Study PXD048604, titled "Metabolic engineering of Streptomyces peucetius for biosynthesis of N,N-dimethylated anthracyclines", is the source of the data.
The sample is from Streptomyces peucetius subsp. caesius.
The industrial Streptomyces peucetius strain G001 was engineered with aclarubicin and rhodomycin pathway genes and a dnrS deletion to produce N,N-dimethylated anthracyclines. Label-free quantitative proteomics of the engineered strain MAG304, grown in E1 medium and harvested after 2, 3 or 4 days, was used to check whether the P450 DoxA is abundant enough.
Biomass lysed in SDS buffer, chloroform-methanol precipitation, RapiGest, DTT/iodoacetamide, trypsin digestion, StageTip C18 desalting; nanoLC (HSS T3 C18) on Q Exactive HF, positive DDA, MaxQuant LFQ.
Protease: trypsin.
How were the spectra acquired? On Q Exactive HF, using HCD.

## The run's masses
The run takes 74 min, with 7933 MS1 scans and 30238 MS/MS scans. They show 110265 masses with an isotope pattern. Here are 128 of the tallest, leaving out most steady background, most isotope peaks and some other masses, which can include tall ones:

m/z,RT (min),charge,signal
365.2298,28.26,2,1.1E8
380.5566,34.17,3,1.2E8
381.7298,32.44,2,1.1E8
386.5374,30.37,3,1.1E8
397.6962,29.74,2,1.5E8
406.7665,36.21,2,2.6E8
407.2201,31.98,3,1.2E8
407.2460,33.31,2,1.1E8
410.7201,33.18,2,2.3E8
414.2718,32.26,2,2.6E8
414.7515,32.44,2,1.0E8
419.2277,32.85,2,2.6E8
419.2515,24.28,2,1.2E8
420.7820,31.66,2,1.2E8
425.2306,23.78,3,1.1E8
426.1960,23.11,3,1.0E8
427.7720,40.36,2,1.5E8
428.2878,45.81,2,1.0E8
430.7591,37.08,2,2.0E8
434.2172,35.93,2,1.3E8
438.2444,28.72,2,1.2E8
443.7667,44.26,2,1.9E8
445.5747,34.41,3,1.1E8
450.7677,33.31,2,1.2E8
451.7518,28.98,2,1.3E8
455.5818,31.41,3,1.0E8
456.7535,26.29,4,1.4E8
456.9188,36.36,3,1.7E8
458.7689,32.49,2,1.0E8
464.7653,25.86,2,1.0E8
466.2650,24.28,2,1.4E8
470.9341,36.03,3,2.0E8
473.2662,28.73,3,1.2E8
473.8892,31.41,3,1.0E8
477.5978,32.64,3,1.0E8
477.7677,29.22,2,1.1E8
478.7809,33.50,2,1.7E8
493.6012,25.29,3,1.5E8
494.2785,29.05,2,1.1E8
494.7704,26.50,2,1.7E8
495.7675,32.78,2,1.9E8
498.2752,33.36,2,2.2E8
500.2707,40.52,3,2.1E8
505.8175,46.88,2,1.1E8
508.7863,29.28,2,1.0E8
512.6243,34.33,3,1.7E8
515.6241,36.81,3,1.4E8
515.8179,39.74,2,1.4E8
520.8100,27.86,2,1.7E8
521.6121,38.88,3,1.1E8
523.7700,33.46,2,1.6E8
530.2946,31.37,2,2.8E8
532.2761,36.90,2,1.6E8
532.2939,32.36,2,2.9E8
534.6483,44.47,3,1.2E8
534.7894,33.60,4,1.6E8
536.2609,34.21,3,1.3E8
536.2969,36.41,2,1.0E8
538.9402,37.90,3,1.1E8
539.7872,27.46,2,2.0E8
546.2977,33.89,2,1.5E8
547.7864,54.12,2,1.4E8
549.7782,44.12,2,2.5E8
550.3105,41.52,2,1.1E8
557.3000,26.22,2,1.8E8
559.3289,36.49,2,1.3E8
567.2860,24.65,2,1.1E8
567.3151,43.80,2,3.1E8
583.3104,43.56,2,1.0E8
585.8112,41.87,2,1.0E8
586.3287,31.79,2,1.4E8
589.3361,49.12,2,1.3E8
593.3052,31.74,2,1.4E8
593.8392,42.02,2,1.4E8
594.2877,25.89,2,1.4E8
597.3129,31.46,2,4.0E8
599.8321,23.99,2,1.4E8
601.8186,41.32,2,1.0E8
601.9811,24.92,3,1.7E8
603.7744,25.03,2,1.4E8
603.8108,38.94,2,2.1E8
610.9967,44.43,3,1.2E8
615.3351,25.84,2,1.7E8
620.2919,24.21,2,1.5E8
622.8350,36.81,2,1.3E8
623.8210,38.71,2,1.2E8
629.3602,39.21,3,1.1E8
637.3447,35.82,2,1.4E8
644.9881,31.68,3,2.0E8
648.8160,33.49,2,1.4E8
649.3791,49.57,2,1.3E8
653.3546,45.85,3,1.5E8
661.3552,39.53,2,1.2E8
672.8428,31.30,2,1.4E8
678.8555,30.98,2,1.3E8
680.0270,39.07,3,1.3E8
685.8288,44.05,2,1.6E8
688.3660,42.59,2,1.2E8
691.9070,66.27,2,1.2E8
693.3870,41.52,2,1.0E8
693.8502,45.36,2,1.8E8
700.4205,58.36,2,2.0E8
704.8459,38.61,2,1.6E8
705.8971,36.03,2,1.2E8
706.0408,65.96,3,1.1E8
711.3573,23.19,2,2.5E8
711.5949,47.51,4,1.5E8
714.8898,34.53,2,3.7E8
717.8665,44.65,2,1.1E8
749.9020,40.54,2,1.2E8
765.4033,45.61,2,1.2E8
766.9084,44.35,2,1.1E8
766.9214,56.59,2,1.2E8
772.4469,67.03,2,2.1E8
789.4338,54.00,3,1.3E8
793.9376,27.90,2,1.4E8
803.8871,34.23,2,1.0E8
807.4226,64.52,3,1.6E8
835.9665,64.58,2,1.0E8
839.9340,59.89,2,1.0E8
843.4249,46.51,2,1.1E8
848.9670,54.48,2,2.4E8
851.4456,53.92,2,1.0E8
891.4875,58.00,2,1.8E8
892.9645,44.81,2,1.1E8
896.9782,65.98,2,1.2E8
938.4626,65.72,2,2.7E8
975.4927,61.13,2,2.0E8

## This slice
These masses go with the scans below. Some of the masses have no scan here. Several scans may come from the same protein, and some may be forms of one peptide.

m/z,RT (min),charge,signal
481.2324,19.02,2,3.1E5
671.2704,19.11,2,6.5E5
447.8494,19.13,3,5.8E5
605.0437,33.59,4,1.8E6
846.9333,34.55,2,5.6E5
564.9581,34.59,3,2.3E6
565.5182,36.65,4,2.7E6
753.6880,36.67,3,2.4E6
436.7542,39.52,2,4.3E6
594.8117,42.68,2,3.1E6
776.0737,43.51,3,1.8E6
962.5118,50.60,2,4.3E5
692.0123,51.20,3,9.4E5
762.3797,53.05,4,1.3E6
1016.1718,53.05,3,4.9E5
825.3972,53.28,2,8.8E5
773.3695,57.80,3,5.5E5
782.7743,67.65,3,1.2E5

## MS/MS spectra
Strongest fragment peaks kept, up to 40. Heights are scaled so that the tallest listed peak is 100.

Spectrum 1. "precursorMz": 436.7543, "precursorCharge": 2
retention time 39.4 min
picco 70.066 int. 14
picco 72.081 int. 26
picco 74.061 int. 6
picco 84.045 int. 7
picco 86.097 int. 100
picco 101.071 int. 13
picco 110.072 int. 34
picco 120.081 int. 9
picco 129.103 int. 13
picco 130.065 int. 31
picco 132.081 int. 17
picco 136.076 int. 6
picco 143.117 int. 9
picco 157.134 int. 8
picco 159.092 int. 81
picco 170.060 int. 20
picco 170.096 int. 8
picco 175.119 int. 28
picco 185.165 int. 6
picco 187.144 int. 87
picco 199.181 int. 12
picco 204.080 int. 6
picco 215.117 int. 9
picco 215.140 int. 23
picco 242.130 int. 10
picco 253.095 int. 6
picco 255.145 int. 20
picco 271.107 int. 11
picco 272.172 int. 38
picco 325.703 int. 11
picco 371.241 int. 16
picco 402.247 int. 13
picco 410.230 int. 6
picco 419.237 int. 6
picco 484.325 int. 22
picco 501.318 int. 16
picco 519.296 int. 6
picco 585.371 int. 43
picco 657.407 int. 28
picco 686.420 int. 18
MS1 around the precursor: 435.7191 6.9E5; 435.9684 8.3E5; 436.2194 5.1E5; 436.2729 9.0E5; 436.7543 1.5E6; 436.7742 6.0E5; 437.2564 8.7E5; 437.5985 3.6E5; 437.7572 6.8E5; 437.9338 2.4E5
Peptide call: WTTLVPR
Probability: 0.99
Alternatives: n/a
From: Probable allantoicase (alc, A0ABY6IEF8)
Peak identities: 175.119 -> y1; 272.172 -> y2; 371.241 -> y3; 484.325 -> y4; 585.371 -> y5; 686.420 -> y6; 255.145 -> y2-NH3; 187.144 -> internal TL-CO; 215.140 -> internal TL; 70.066 -> Imm-P; 72.081 -> Imm-V; 74.061 -> Imm-T; 86.097 -> Imm-L/I; 159.092 -> Imm-W

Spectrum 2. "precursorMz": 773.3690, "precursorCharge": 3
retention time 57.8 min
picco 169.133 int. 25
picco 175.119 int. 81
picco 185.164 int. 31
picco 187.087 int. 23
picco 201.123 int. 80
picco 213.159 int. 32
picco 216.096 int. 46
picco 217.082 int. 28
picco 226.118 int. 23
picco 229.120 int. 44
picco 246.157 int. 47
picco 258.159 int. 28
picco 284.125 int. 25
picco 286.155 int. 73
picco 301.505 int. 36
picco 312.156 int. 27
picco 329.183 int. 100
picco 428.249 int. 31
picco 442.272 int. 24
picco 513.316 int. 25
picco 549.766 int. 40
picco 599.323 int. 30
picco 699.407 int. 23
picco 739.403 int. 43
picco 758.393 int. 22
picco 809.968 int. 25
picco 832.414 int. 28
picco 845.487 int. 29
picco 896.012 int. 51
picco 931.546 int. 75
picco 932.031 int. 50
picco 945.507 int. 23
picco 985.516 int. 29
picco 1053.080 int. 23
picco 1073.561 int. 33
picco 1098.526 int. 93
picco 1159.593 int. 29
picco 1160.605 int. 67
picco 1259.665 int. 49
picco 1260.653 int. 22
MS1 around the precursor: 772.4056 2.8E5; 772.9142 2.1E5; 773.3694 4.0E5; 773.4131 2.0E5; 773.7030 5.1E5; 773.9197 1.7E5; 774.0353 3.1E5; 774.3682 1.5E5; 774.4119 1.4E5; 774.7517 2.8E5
Peptide call: DIDDLM[Oxidation]LGC[Carbamidomethyl]GLPGGEQGNNLGR picked at isotope +1
Probability: 0.55
Alternatives: n/a
From: Acetyl-CoA C-acetyltransferase (OGH68_14165, A0ABY6I6G3), if the peptide is right
Peak identities: 175.119 -> y1; 758.393 -> y7; 1098.526 -> y11; 549.766 -> y11++; 229.120 -> b2; 201.123 -> a2

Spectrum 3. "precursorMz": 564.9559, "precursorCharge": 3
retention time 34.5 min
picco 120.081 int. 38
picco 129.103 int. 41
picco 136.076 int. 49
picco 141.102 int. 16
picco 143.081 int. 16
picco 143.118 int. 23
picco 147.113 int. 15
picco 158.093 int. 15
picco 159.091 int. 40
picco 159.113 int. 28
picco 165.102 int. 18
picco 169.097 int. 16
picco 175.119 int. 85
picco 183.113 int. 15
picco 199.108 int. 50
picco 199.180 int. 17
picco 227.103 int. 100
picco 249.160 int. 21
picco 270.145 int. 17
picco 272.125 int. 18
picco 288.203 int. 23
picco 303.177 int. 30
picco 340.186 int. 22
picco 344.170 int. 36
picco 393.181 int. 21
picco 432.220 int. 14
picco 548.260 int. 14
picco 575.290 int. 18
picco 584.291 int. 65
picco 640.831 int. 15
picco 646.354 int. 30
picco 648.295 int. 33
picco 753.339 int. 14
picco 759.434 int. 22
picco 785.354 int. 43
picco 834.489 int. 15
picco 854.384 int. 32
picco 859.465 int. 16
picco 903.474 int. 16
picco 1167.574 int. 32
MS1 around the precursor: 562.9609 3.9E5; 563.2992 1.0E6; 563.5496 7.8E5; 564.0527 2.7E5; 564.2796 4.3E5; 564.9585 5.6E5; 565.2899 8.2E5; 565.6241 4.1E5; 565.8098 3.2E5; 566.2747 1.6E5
Peptide call: VSPELPATLHTDEQR
Probability: 0.99
Alternatives: n/a
From: histidine kinase (OGH68_27195, A0ABY6IFS0)
Peak identities: 175.119 -> y1; 303.177 -> y2; 432.220 -> y3; 648.295 -> y5; 785.354 -> y6; 393.181 -> y6++; 1167.574 -> y10; 584.291 -> y10++; 640.831 -> y11++; 158.093 -> y1-NH3; 575.290 -> y10-H2O++; 169.097 -> b2-H2O; 159.113 -> a2; 270.145 -> internal PAT; 340.186 -> internal PEL

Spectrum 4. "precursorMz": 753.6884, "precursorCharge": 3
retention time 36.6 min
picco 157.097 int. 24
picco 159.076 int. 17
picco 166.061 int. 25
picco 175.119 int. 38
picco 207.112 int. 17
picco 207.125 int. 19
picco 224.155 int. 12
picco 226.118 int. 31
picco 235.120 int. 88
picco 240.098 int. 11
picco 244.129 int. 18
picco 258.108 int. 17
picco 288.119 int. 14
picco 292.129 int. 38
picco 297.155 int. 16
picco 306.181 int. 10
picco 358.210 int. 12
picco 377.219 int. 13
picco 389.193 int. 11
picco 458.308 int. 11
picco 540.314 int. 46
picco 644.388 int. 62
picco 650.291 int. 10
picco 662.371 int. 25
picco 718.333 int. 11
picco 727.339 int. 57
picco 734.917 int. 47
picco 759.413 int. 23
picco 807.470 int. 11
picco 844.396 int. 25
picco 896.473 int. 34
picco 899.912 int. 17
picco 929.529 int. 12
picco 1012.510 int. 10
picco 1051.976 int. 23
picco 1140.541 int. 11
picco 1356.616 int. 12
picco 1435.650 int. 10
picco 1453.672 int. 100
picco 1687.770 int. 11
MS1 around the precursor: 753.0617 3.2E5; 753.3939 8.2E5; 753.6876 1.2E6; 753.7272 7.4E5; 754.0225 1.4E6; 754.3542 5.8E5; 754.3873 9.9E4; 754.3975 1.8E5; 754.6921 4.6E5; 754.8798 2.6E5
Peptide call: GVSAEQPHPTDEDHDWALVR
Probability: 0.99
Alternatives: n/a
From: Probable allantoicase (alc, A0ABY6IEF8)
Peak identities: 175.119 -> y1; 458.308 -> y4; 644.388 -> y5; 759.413 -> y6; 896.473 -> y7; 1140.541 -> y9; 1356.616 -> y11; 1453.672 -> y12; 727.339 -> y12++; 1687.770 -> y14; 844.396 -> y14++; 1051.976 -> y18++; 157.097 -> b2; 244.129 -> b3; 1435.650 -> y12-H2O; 718.333 -> y12-H2O++; 899.912 -> y15-NH3++; 226.118 -> b3-H2O; 297.155 -> b4-H2O; 159.076 -> internal SA; 207.125 -> internal PH-CO; 235.120 -> internal PH; 240.098 -> internal EQ-H2O; 258.108 -> internal EQ; 288.119 -> internal SAE

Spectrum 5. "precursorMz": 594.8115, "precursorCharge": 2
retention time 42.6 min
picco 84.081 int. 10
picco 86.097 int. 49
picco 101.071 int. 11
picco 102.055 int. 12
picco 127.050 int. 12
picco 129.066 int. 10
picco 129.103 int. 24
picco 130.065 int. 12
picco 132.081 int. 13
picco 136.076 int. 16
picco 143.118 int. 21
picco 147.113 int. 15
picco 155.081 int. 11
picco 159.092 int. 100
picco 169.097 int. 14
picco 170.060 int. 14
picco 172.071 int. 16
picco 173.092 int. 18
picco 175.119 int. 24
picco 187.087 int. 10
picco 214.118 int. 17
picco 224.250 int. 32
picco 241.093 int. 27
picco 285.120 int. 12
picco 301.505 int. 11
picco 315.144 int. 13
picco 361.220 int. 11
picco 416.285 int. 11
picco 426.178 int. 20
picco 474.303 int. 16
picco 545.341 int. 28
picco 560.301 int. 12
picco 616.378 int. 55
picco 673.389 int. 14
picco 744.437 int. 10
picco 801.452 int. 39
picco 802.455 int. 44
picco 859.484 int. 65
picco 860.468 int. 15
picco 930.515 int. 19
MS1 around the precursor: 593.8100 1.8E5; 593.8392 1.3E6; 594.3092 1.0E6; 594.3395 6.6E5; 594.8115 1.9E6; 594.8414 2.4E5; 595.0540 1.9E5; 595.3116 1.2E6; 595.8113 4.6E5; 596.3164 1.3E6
Peptide call: GNSAGWAALSVR
Probability: 0.99
Alternatives: n/a
From: Probable allantoicase (alc, A0ABY6IEF8)
Peak identities: 175.119 -> y1; 361.220 -> y3; 474.303 -> y4; 545.341 -> y5; 616.378 -> y6; 802.455 -> y7; 859.484 -> y8; 930.515 -> y9; 172.071 -> b2; 241.093 -> b3-H2O; 101.071 -> internal AG-CO; 129.066 -> internal AG; 315.144 -> internal AGW; 86.097 -> Imm-L/I; 159.092 -> Imm-W

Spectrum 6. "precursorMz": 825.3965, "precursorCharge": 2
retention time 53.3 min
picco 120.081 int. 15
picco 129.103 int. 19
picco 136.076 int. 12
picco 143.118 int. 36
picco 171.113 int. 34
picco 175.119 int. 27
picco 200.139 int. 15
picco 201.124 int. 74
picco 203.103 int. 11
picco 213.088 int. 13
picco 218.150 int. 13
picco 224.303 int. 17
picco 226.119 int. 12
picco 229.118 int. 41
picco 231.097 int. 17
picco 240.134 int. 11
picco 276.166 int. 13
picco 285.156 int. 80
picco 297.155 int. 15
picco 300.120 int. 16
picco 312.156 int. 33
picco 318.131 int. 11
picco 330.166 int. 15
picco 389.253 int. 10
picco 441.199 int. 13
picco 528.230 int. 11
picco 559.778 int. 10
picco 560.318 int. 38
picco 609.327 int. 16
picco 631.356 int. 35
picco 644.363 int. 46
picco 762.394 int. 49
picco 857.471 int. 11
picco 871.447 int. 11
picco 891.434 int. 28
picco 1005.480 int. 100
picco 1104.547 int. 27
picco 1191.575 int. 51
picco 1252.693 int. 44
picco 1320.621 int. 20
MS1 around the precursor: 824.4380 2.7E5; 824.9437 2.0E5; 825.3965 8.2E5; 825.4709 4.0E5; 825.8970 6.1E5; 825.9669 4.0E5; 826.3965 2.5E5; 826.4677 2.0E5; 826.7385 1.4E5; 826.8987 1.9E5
Peptide call: DLTESVNEMAGNLTR
Probability: 0.99
Alternatives: n/a
From: histidine kinase (OGH68_27195, A0ABY6IFS0)
Peak identities: 175.119 -> y1; 276.166 -> y2; 389.253 -> y3; 560.318 -> y5; 631.356 -> y6; 762.394 -> y7; 891.434 -> y8; 1005.480 -> y9; 1104.547 -> y10; 1191.575 -> y11; 1320.621 -> y12; 229.118 -> b2; 330.166 -> b3; 312.156 -> b3-H2O; 441.199 -> b4-H2O; 528.230 -> b5-H2O; 201.124 -> a2; 203.103 -> internal TE-CO; 213.088 -> internal TE-H2O; 231.097 -> internal TE; 300.120 -> internal TES-H2O; 318.131 -> internal TES
Further peaks fit a co-eluting peptide: GINLPGAAVNVPALSEK (2+, m/z 825.47): 171.113 -> b2; 285.156 -> b3; 644.363 -> y6; 857.471 -> y8; 1252.693 -> y13

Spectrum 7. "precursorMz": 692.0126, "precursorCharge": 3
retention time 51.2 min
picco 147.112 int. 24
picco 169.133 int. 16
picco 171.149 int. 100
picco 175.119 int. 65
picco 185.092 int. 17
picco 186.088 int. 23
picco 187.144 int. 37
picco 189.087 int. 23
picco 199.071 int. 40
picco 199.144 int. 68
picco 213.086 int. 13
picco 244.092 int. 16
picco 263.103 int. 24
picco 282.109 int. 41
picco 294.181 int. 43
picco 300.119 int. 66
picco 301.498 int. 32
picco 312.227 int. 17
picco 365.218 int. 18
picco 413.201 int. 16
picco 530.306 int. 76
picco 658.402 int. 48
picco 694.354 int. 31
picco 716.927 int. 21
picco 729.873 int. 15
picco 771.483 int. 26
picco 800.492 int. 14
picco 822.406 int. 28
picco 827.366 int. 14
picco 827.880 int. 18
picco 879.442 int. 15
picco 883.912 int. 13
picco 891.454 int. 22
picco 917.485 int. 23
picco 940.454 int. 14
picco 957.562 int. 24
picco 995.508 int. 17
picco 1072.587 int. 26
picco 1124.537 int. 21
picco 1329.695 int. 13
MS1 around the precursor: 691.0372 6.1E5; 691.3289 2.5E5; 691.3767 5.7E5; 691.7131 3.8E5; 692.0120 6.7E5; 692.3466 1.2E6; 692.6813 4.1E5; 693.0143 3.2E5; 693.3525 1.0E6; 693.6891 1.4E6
Peptide call: DTTLANEEQDWLKGNLAR
Probability: 0.99
Alternatives: n/a
From: histidine kinase (OGH68_27195, A0ABY6IFS0)
Peak identities: 175.119 -> y1; 530.306 -> y5; 658.402 -> y6; 771.483 -> y7; 957.562 -> y8; 1072.587 -> y9; 1329.695 -> y11; 729.873 -> y12++; 822.406 -> y14++; 199.071 -> b2-H2O; 300.119 -> b3-H2O; 413.201 -> b4-H2O; 189.087 -> a2

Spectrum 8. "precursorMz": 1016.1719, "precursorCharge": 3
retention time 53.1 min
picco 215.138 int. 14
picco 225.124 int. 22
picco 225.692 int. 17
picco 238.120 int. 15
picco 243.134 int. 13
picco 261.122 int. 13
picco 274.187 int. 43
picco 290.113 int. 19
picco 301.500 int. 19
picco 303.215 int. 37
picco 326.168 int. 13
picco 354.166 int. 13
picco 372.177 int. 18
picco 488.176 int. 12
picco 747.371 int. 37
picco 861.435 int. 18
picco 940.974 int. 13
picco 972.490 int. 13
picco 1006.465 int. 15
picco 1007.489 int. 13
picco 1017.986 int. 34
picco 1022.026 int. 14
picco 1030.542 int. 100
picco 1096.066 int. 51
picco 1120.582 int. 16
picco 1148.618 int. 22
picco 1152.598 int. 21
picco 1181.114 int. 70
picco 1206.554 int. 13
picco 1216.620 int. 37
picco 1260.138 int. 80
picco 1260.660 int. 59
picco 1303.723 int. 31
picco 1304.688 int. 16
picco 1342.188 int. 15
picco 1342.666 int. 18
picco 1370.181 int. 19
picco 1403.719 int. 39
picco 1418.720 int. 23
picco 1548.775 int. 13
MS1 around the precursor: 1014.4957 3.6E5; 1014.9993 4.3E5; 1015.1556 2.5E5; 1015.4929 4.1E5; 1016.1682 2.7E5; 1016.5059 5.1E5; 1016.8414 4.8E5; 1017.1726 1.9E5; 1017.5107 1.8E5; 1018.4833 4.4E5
Peptide call: GSYGYSAGLMPTSFRPGETLIGTAAEEKR
Probability: 0.90
Alternatives: n/a
From: histidine kinase (OGH68_27195, A0ABY6IFS0)
Peak identities: 303.215 -> y2; 861.435 -> y8; 1030.542 -> y19++; 1096.066 -> y20++; 1152.598 -> y21++; 1181.114 -> y22++; 1216.620 -> y23++; 1260.138 -> y24++; 1370.181 -> y26++; 1022.026 -> y19-NH3++; 290.113 -> b3-H2O; 215.138 -> internal TL

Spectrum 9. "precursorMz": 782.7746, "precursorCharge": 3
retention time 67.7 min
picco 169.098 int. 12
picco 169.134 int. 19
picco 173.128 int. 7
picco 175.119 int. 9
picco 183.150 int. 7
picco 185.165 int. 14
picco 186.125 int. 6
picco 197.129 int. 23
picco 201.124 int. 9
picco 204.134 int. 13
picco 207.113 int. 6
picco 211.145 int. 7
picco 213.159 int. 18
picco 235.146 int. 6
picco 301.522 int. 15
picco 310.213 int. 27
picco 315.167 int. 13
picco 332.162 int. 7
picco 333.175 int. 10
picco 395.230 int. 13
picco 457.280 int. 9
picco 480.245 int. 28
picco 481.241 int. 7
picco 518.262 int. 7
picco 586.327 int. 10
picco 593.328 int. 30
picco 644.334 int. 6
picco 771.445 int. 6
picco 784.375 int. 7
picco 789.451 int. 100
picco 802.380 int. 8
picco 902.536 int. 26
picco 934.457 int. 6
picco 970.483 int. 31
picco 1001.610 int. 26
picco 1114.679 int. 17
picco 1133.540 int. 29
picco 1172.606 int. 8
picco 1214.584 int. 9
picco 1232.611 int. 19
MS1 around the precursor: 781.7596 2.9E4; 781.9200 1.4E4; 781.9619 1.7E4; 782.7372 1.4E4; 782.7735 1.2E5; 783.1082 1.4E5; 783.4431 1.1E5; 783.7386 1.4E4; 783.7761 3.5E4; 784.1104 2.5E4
Peptide call: ISSGLGEASPAYVIVLPVLFEGK
Probability: 0.99
Alternatives: n/a
From: histidine kinase (OGH68_27195, A0ABY6IFS0)
Peak identities: 204.134 -> y2; 333.175 -> y3; 480.245 -> y4; 593.328 -> y5; 789.451 -> y7; 395.230 -> y7++; 902.536 -> y8; 1001.610 -> y9; 1114.679 -> y10; 201.124 -> b2; 644.334 -> b7; 802.380 -> b9; 970.483 -> b11; 1133.540 -> b12; 1232.611 -> b13; 186.125 -> y2-H2O; 315.167 -> y3-H2O; 771.445 -> y7-H2O; 784.375 -> b9-H2O; 1214.584 -> b13-H2O; 173.128 -> a2; 169.098 -> internal PA; 169.134 -> internal PV-CO; 183.150 -> internal LP-CO; 185.165 -> internal VI-CO; 197.129 -> internal PV; 211.145 -> internal LP; 213.159 -> internal VI; 310.213 -> internal VLP; 332.162 -> internal PAY; 457.280 -> internal PVLF; 586.327 -> internal PVLFE

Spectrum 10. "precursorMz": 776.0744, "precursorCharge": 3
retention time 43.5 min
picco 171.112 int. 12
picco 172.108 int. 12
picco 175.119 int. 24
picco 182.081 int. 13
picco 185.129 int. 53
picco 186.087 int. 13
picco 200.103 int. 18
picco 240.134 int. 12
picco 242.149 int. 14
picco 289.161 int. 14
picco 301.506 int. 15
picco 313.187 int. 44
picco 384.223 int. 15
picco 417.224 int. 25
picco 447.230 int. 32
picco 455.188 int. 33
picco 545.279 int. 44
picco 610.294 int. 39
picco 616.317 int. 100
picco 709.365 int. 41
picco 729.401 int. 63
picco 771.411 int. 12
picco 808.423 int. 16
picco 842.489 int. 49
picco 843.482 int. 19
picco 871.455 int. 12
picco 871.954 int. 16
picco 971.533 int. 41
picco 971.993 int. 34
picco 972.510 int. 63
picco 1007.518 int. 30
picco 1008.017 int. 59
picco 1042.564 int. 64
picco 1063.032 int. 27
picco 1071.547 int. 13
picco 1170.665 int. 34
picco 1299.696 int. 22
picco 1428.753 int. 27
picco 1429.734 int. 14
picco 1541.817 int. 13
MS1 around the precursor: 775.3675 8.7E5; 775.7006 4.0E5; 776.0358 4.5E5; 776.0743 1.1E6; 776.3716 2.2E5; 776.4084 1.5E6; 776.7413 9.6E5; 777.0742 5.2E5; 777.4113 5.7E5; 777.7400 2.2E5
Peptide call: ALQASNAELEEKAELLAQQNR
Probability: 0.99
Alternatives: n/a
From: histidine kinase (OGH68_27195, A0ABY6IFS0)
Peak identities: 175.119 -> y1; 289.161 -> y2; 417.224 -> y3; 545.279 -> y4; 616.317 -> y5; 729.401 -> y6; 842.489 -> y7; 971.533 -> y8; 1042.564 -> y9; 1170.665 -> y10; 1299.696 -> y11; 1428.753 -> y12; 1541.817 -> y13; 771.411 -> y13++; 871.455 -> y15++; 971.993 -> y17++; 1007.518 -> y18++; 1071.547 -> y19++; 185.129 -> b2; 313.187 -> b3; 384.223 -> b4; 1063.032 -> y19-NH3++; 172.108 -> internal QA-CO; 186.087 -> internal NA; 200.103 -> internal QA; 242.149 -> internal LQ; 871.954 -> y15++ 13C; 1008.017 -> y18++ 13C

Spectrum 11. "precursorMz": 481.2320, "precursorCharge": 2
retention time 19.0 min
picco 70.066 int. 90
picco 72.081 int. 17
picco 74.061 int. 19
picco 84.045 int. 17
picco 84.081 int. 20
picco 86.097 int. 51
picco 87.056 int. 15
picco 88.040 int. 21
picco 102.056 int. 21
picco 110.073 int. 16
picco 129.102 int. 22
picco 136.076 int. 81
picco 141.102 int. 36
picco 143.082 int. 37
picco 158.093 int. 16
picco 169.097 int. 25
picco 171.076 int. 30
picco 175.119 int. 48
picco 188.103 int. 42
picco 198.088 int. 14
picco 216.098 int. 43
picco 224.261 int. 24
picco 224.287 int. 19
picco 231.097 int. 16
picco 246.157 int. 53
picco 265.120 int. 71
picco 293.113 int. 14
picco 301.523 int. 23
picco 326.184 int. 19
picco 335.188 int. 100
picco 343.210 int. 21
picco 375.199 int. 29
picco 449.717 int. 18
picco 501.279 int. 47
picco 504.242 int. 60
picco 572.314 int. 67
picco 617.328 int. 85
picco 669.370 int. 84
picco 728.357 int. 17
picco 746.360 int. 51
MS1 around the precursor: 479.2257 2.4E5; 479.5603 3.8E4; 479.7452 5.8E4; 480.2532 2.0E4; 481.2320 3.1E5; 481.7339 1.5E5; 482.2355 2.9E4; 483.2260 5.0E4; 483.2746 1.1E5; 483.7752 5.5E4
Peptide call: NTEIEEAR
Probability: 0.99
Alternatives: n/a
From: histidine kinase (OGH68_27195, A0ABY6IFS0)
Peak identities: 175.119 -> y1; 246.157 -> y2; 375.199 -> y3; 504.242 -> y4; 617.328 -> y5; 216.098 -> b2; 158.093 -> y1-NH3; 728.357 -> y6-H2O; 198.088 -> b2-H2O; 87.056 -> a1; 188.103 -> a2; 74.061 -> Imm-T; 84.045 -> Imm-E-H2O; 86.097 -> Imm-L/I; 102.056 -> Imm-E

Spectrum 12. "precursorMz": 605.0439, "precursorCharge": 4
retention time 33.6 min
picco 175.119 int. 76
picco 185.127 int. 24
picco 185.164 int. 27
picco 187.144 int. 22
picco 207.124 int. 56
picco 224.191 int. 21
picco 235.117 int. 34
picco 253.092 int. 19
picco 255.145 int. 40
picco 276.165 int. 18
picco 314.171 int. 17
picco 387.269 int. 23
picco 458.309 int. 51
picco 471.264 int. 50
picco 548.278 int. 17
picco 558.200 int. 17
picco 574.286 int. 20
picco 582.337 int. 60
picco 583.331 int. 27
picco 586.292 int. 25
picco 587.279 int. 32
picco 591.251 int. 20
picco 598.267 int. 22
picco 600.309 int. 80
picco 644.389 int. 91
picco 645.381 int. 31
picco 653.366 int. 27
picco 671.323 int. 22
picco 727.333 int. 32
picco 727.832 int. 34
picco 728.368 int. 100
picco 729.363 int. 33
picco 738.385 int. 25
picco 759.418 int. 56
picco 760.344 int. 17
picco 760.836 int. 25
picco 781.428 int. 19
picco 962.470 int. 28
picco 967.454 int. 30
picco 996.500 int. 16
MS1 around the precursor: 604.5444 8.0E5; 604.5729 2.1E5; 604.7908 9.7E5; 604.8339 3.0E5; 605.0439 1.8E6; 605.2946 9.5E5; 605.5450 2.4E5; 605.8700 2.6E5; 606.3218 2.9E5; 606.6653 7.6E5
Peptide call: RGVSAEQPHPTDEDHDWALVR picked at isotope +2
Probability: 0.99
Alternatives: n/a
From: Probable allantoicase (alc, A0ABY6IEF8)
Peak identities: 175.119 -> y1; 387.269 -> y3; 458.309 -> y4; 644.389 -> y5; 759.418 -> y6; 727.333 -> y12++; 471.264 -> b5; 600.309 -> b6; 728.368 -> b7; 962.470 -> b9; 760.344 -> b14++; 591.251 -> b16+++; 185.127 -> internal AL; 207.124 -> internal PH-CO; 235.117 -> internal PH; 253.092 -> internal DH; 558.200 -> internal PTDED; 727.832 -> y12++ 13C

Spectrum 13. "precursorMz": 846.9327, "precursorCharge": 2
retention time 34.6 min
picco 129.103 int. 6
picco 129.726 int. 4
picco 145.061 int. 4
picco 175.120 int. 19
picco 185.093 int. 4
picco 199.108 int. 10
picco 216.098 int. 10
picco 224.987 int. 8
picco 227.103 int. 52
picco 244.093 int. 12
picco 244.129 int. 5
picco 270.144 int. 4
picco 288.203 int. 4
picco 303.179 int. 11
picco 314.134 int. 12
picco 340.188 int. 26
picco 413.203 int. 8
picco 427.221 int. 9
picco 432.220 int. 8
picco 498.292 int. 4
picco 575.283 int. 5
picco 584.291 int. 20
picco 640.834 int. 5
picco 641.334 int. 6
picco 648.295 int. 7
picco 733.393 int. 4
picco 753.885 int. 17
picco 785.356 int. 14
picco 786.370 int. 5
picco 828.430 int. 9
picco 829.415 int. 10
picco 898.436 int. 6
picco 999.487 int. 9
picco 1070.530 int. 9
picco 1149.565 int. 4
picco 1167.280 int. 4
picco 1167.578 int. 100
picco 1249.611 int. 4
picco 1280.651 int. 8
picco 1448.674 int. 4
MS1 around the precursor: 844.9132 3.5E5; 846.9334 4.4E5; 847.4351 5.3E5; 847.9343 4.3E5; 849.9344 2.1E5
The same neutral mass as scan 3, in a different charge state and at about the same time. Shared peaks include that scan's y1, y2, y3, y5, y6, y10, y10++ and y11++.
Peptide call: VSPELPATLHTDEQR
Probability: 0.99
Alternatives: n/a
From: histidine kinase (OGH68_27195, A0ABY6IFS0)
Peak identities: 175.120 -> y1; 303.179 -> y2; 432.220 -> y3; 648.295 -> y5; 785.356 -> y6; 898.436 -> y7; 999.487 -> y8; 1070.530 -> y9; 1167.578 -> y10; 584.291 -> y10++; 1280.651 -> y11; 640.834 -> y11++; 753.885 -> y13++; 413.203 -> b4; 1149.565 -> y10-H2O; 575.283 -> y10-H2O++; 185.093 -> internal SP; 199.108 -> internal PE-CO; 227.103 -> internal PE; 270.144 -> internal PAT; 314.134 -> internal SPE; 340.188 -> internal PEL; 427.221 -> internal SPEL; 641.334 -> y11++ 13C

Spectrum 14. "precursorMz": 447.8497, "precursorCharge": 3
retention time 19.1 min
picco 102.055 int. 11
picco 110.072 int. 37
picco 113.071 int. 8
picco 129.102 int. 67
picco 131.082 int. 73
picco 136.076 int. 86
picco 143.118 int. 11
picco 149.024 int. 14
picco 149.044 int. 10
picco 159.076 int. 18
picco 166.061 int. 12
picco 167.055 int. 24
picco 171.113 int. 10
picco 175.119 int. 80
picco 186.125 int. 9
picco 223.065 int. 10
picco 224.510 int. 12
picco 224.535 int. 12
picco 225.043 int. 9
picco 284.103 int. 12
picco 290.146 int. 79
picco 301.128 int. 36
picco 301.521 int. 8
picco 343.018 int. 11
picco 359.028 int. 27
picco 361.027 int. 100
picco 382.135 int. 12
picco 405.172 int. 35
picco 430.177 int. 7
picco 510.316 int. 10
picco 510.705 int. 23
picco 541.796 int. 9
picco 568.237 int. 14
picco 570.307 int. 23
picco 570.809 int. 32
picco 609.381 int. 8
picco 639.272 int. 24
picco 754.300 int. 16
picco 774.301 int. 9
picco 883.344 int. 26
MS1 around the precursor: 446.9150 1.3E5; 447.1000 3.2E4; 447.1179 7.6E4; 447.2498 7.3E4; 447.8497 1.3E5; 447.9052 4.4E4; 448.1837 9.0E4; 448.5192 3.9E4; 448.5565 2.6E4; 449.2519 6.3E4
Peptide call: SAYHEDAYDDR
Probability: 0.99
Alternatives: n/a
Peak identities: 175.119 -> y1; 290.146 -> y2; 405.172 -> y3; 568.237 -> y4; 639.272 -> y5; 754.300 -> y6; 883.344 -> y7; 510.705 -> y8++; 159.076 -> b2; 774.301 -> b7; 131.082 -> a2; 301.128 -> internal YH; 382.135 -> internal HED; 102.055 -> Imm-E; 110.072 -> Imm-H; 136.076 -> Imm-Y

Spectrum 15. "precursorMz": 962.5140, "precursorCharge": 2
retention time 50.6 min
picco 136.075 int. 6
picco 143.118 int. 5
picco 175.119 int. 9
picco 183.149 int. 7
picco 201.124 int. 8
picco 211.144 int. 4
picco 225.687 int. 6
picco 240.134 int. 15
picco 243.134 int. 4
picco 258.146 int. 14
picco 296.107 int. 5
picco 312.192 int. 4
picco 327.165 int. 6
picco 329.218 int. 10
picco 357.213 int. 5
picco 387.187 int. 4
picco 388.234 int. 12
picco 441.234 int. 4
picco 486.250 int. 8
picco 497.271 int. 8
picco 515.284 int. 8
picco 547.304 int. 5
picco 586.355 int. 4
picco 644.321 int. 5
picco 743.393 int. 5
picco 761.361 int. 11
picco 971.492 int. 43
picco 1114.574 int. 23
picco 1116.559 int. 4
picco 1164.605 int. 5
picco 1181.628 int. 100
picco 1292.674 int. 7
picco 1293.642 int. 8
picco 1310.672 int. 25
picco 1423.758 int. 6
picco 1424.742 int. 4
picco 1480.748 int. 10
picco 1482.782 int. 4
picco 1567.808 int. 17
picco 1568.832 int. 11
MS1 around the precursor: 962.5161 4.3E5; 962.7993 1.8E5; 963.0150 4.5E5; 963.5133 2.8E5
Peptide call: VTGVSGLEPLPLGNSDNVR
Probability: 0.99
Alternatives: n/a
Peak identities: 175.119 -> y1; 388.234 -> y3; 761.361 -> y7; 971.492 -> y9; 486.250 -> y9++; 1181.628 -> y11; 1310.672 -> y12; 1423.758 -> y13; 1567.808 -> y15; 201.124 -> b2; 258.146 -> b3; 357.213 -> b4; 743.393 -> b8; 1164.605 -> y11-NH3; 1293.642 -> y12-NH3; 240.134 -> b3-H2O; 329.218 -> a4; 183.149 -> internal PL-CO; 211.144 -> internal PL; 243.134 -> internal LE; 387.187 -> internal SGLE

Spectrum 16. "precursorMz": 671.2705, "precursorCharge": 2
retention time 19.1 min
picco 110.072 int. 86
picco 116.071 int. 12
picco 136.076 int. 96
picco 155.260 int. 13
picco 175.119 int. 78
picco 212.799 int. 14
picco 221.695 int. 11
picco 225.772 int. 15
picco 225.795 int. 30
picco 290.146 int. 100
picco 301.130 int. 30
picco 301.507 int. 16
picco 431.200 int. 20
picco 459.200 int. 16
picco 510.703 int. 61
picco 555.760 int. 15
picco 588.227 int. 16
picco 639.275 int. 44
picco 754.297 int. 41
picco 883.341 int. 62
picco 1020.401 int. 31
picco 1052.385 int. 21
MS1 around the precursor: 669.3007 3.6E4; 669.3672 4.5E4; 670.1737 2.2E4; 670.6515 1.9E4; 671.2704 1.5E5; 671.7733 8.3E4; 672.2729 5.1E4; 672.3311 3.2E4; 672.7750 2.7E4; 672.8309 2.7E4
Same neutral mass as scan 14, at another charge and at about the same time. The peaks in common include scan 14's y1, y2, y5, y6, y7 and y8++.
Peptide call: SAYHEDAYDDR
Probability: 0.99
Alternatives: n/a
Peak identities: 175.119 -> y1; 290.146 -> y2; 639.275 -> y5; 754.297 -> y6; 883.341 -> y7; 1020.401 -> y8; 510.703 -> y8++; 459.200 -> b4; 1052.385 -> b9; 431.200 -> a4; 301.130 -> internal YH; 110.072 -> Imm-H; 136.076 -> Imm-Y

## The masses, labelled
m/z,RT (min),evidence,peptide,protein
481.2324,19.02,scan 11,NTEIEEAR,histidine kinase (A0ABY6IFS0)
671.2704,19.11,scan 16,SAYHEDAYDDR,-
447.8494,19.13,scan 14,SAYHEDAYDDR,-
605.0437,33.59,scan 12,RGVSAEQPHPTDEDHDWALVR picked at isotope +2,alc
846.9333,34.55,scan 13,VSPELPATLHTDEQR,histidine kinase (A0ABY6IFS0)
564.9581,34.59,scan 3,VSPELPATLHTDEQR,histidine kinase (A0ABY6IFS0)
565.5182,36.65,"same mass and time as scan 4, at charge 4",GVSAEQPHPTDEDHDWALVR,alc
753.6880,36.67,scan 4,GVSAEQPHPTDEDHDWALVR,alc
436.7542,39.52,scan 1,WTTLVPR,alc
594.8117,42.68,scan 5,GNSAGWAALSVR,alc
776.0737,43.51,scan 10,ALQASNAELEEKAELLAQQNR,histidine kinase (A0ABY6IFS0)
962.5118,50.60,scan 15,VTGVSGLEPLPLGNSDNVR,-
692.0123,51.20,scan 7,DTTLANEEQDWLKGNLAR,histidine kinase (A0ABY6IFS0)
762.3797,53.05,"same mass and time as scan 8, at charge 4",GSYGYSAGLMPTSFRPGETLIGTAAEEKR,histidine kinase (A0ABY6IFS0)
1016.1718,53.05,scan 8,GSYGYSAGLMPTSFRPGETLIGTAAEEKR,histidine kinase (A0ABY6IFS0)
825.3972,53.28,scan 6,DLTESVNEMAGNLTR,histidine kinase (A0ABY6IFS0)
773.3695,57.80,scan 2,DIDDLM[Oxidation]LGC[Carbamidomethyl]GLPGGEQGNNLGR picked at isotope +1 (uncertain),"Acetyl-CoA C-acetyltransferase (A0ABY6I6G3), if the peptide is right"
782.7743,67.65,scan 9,ISSGLGEASPAYVIVLPVLFEGK,histidine kinase (A0ABY6IFS0)

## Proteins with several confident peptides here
- Scans 1, 4, 5 and 12: 4 peptides of Probable allantoicase (alc, A0ABY6IEF8). These scans cover residues 93-113, 161-167 and 294-305 of its 377 residues.
- Scans 3, 6, 7, 8, 9, 10, 11 and 13: 7 peptides of histidine kinase (OGH68_27195, A0ABY6IFS0). These scans cover residues 1042-1056, 1101-1118, 1173-1201, 1214-1236, 1304-1324, 1330-1337 and 1458-1472 of its 1820 residues.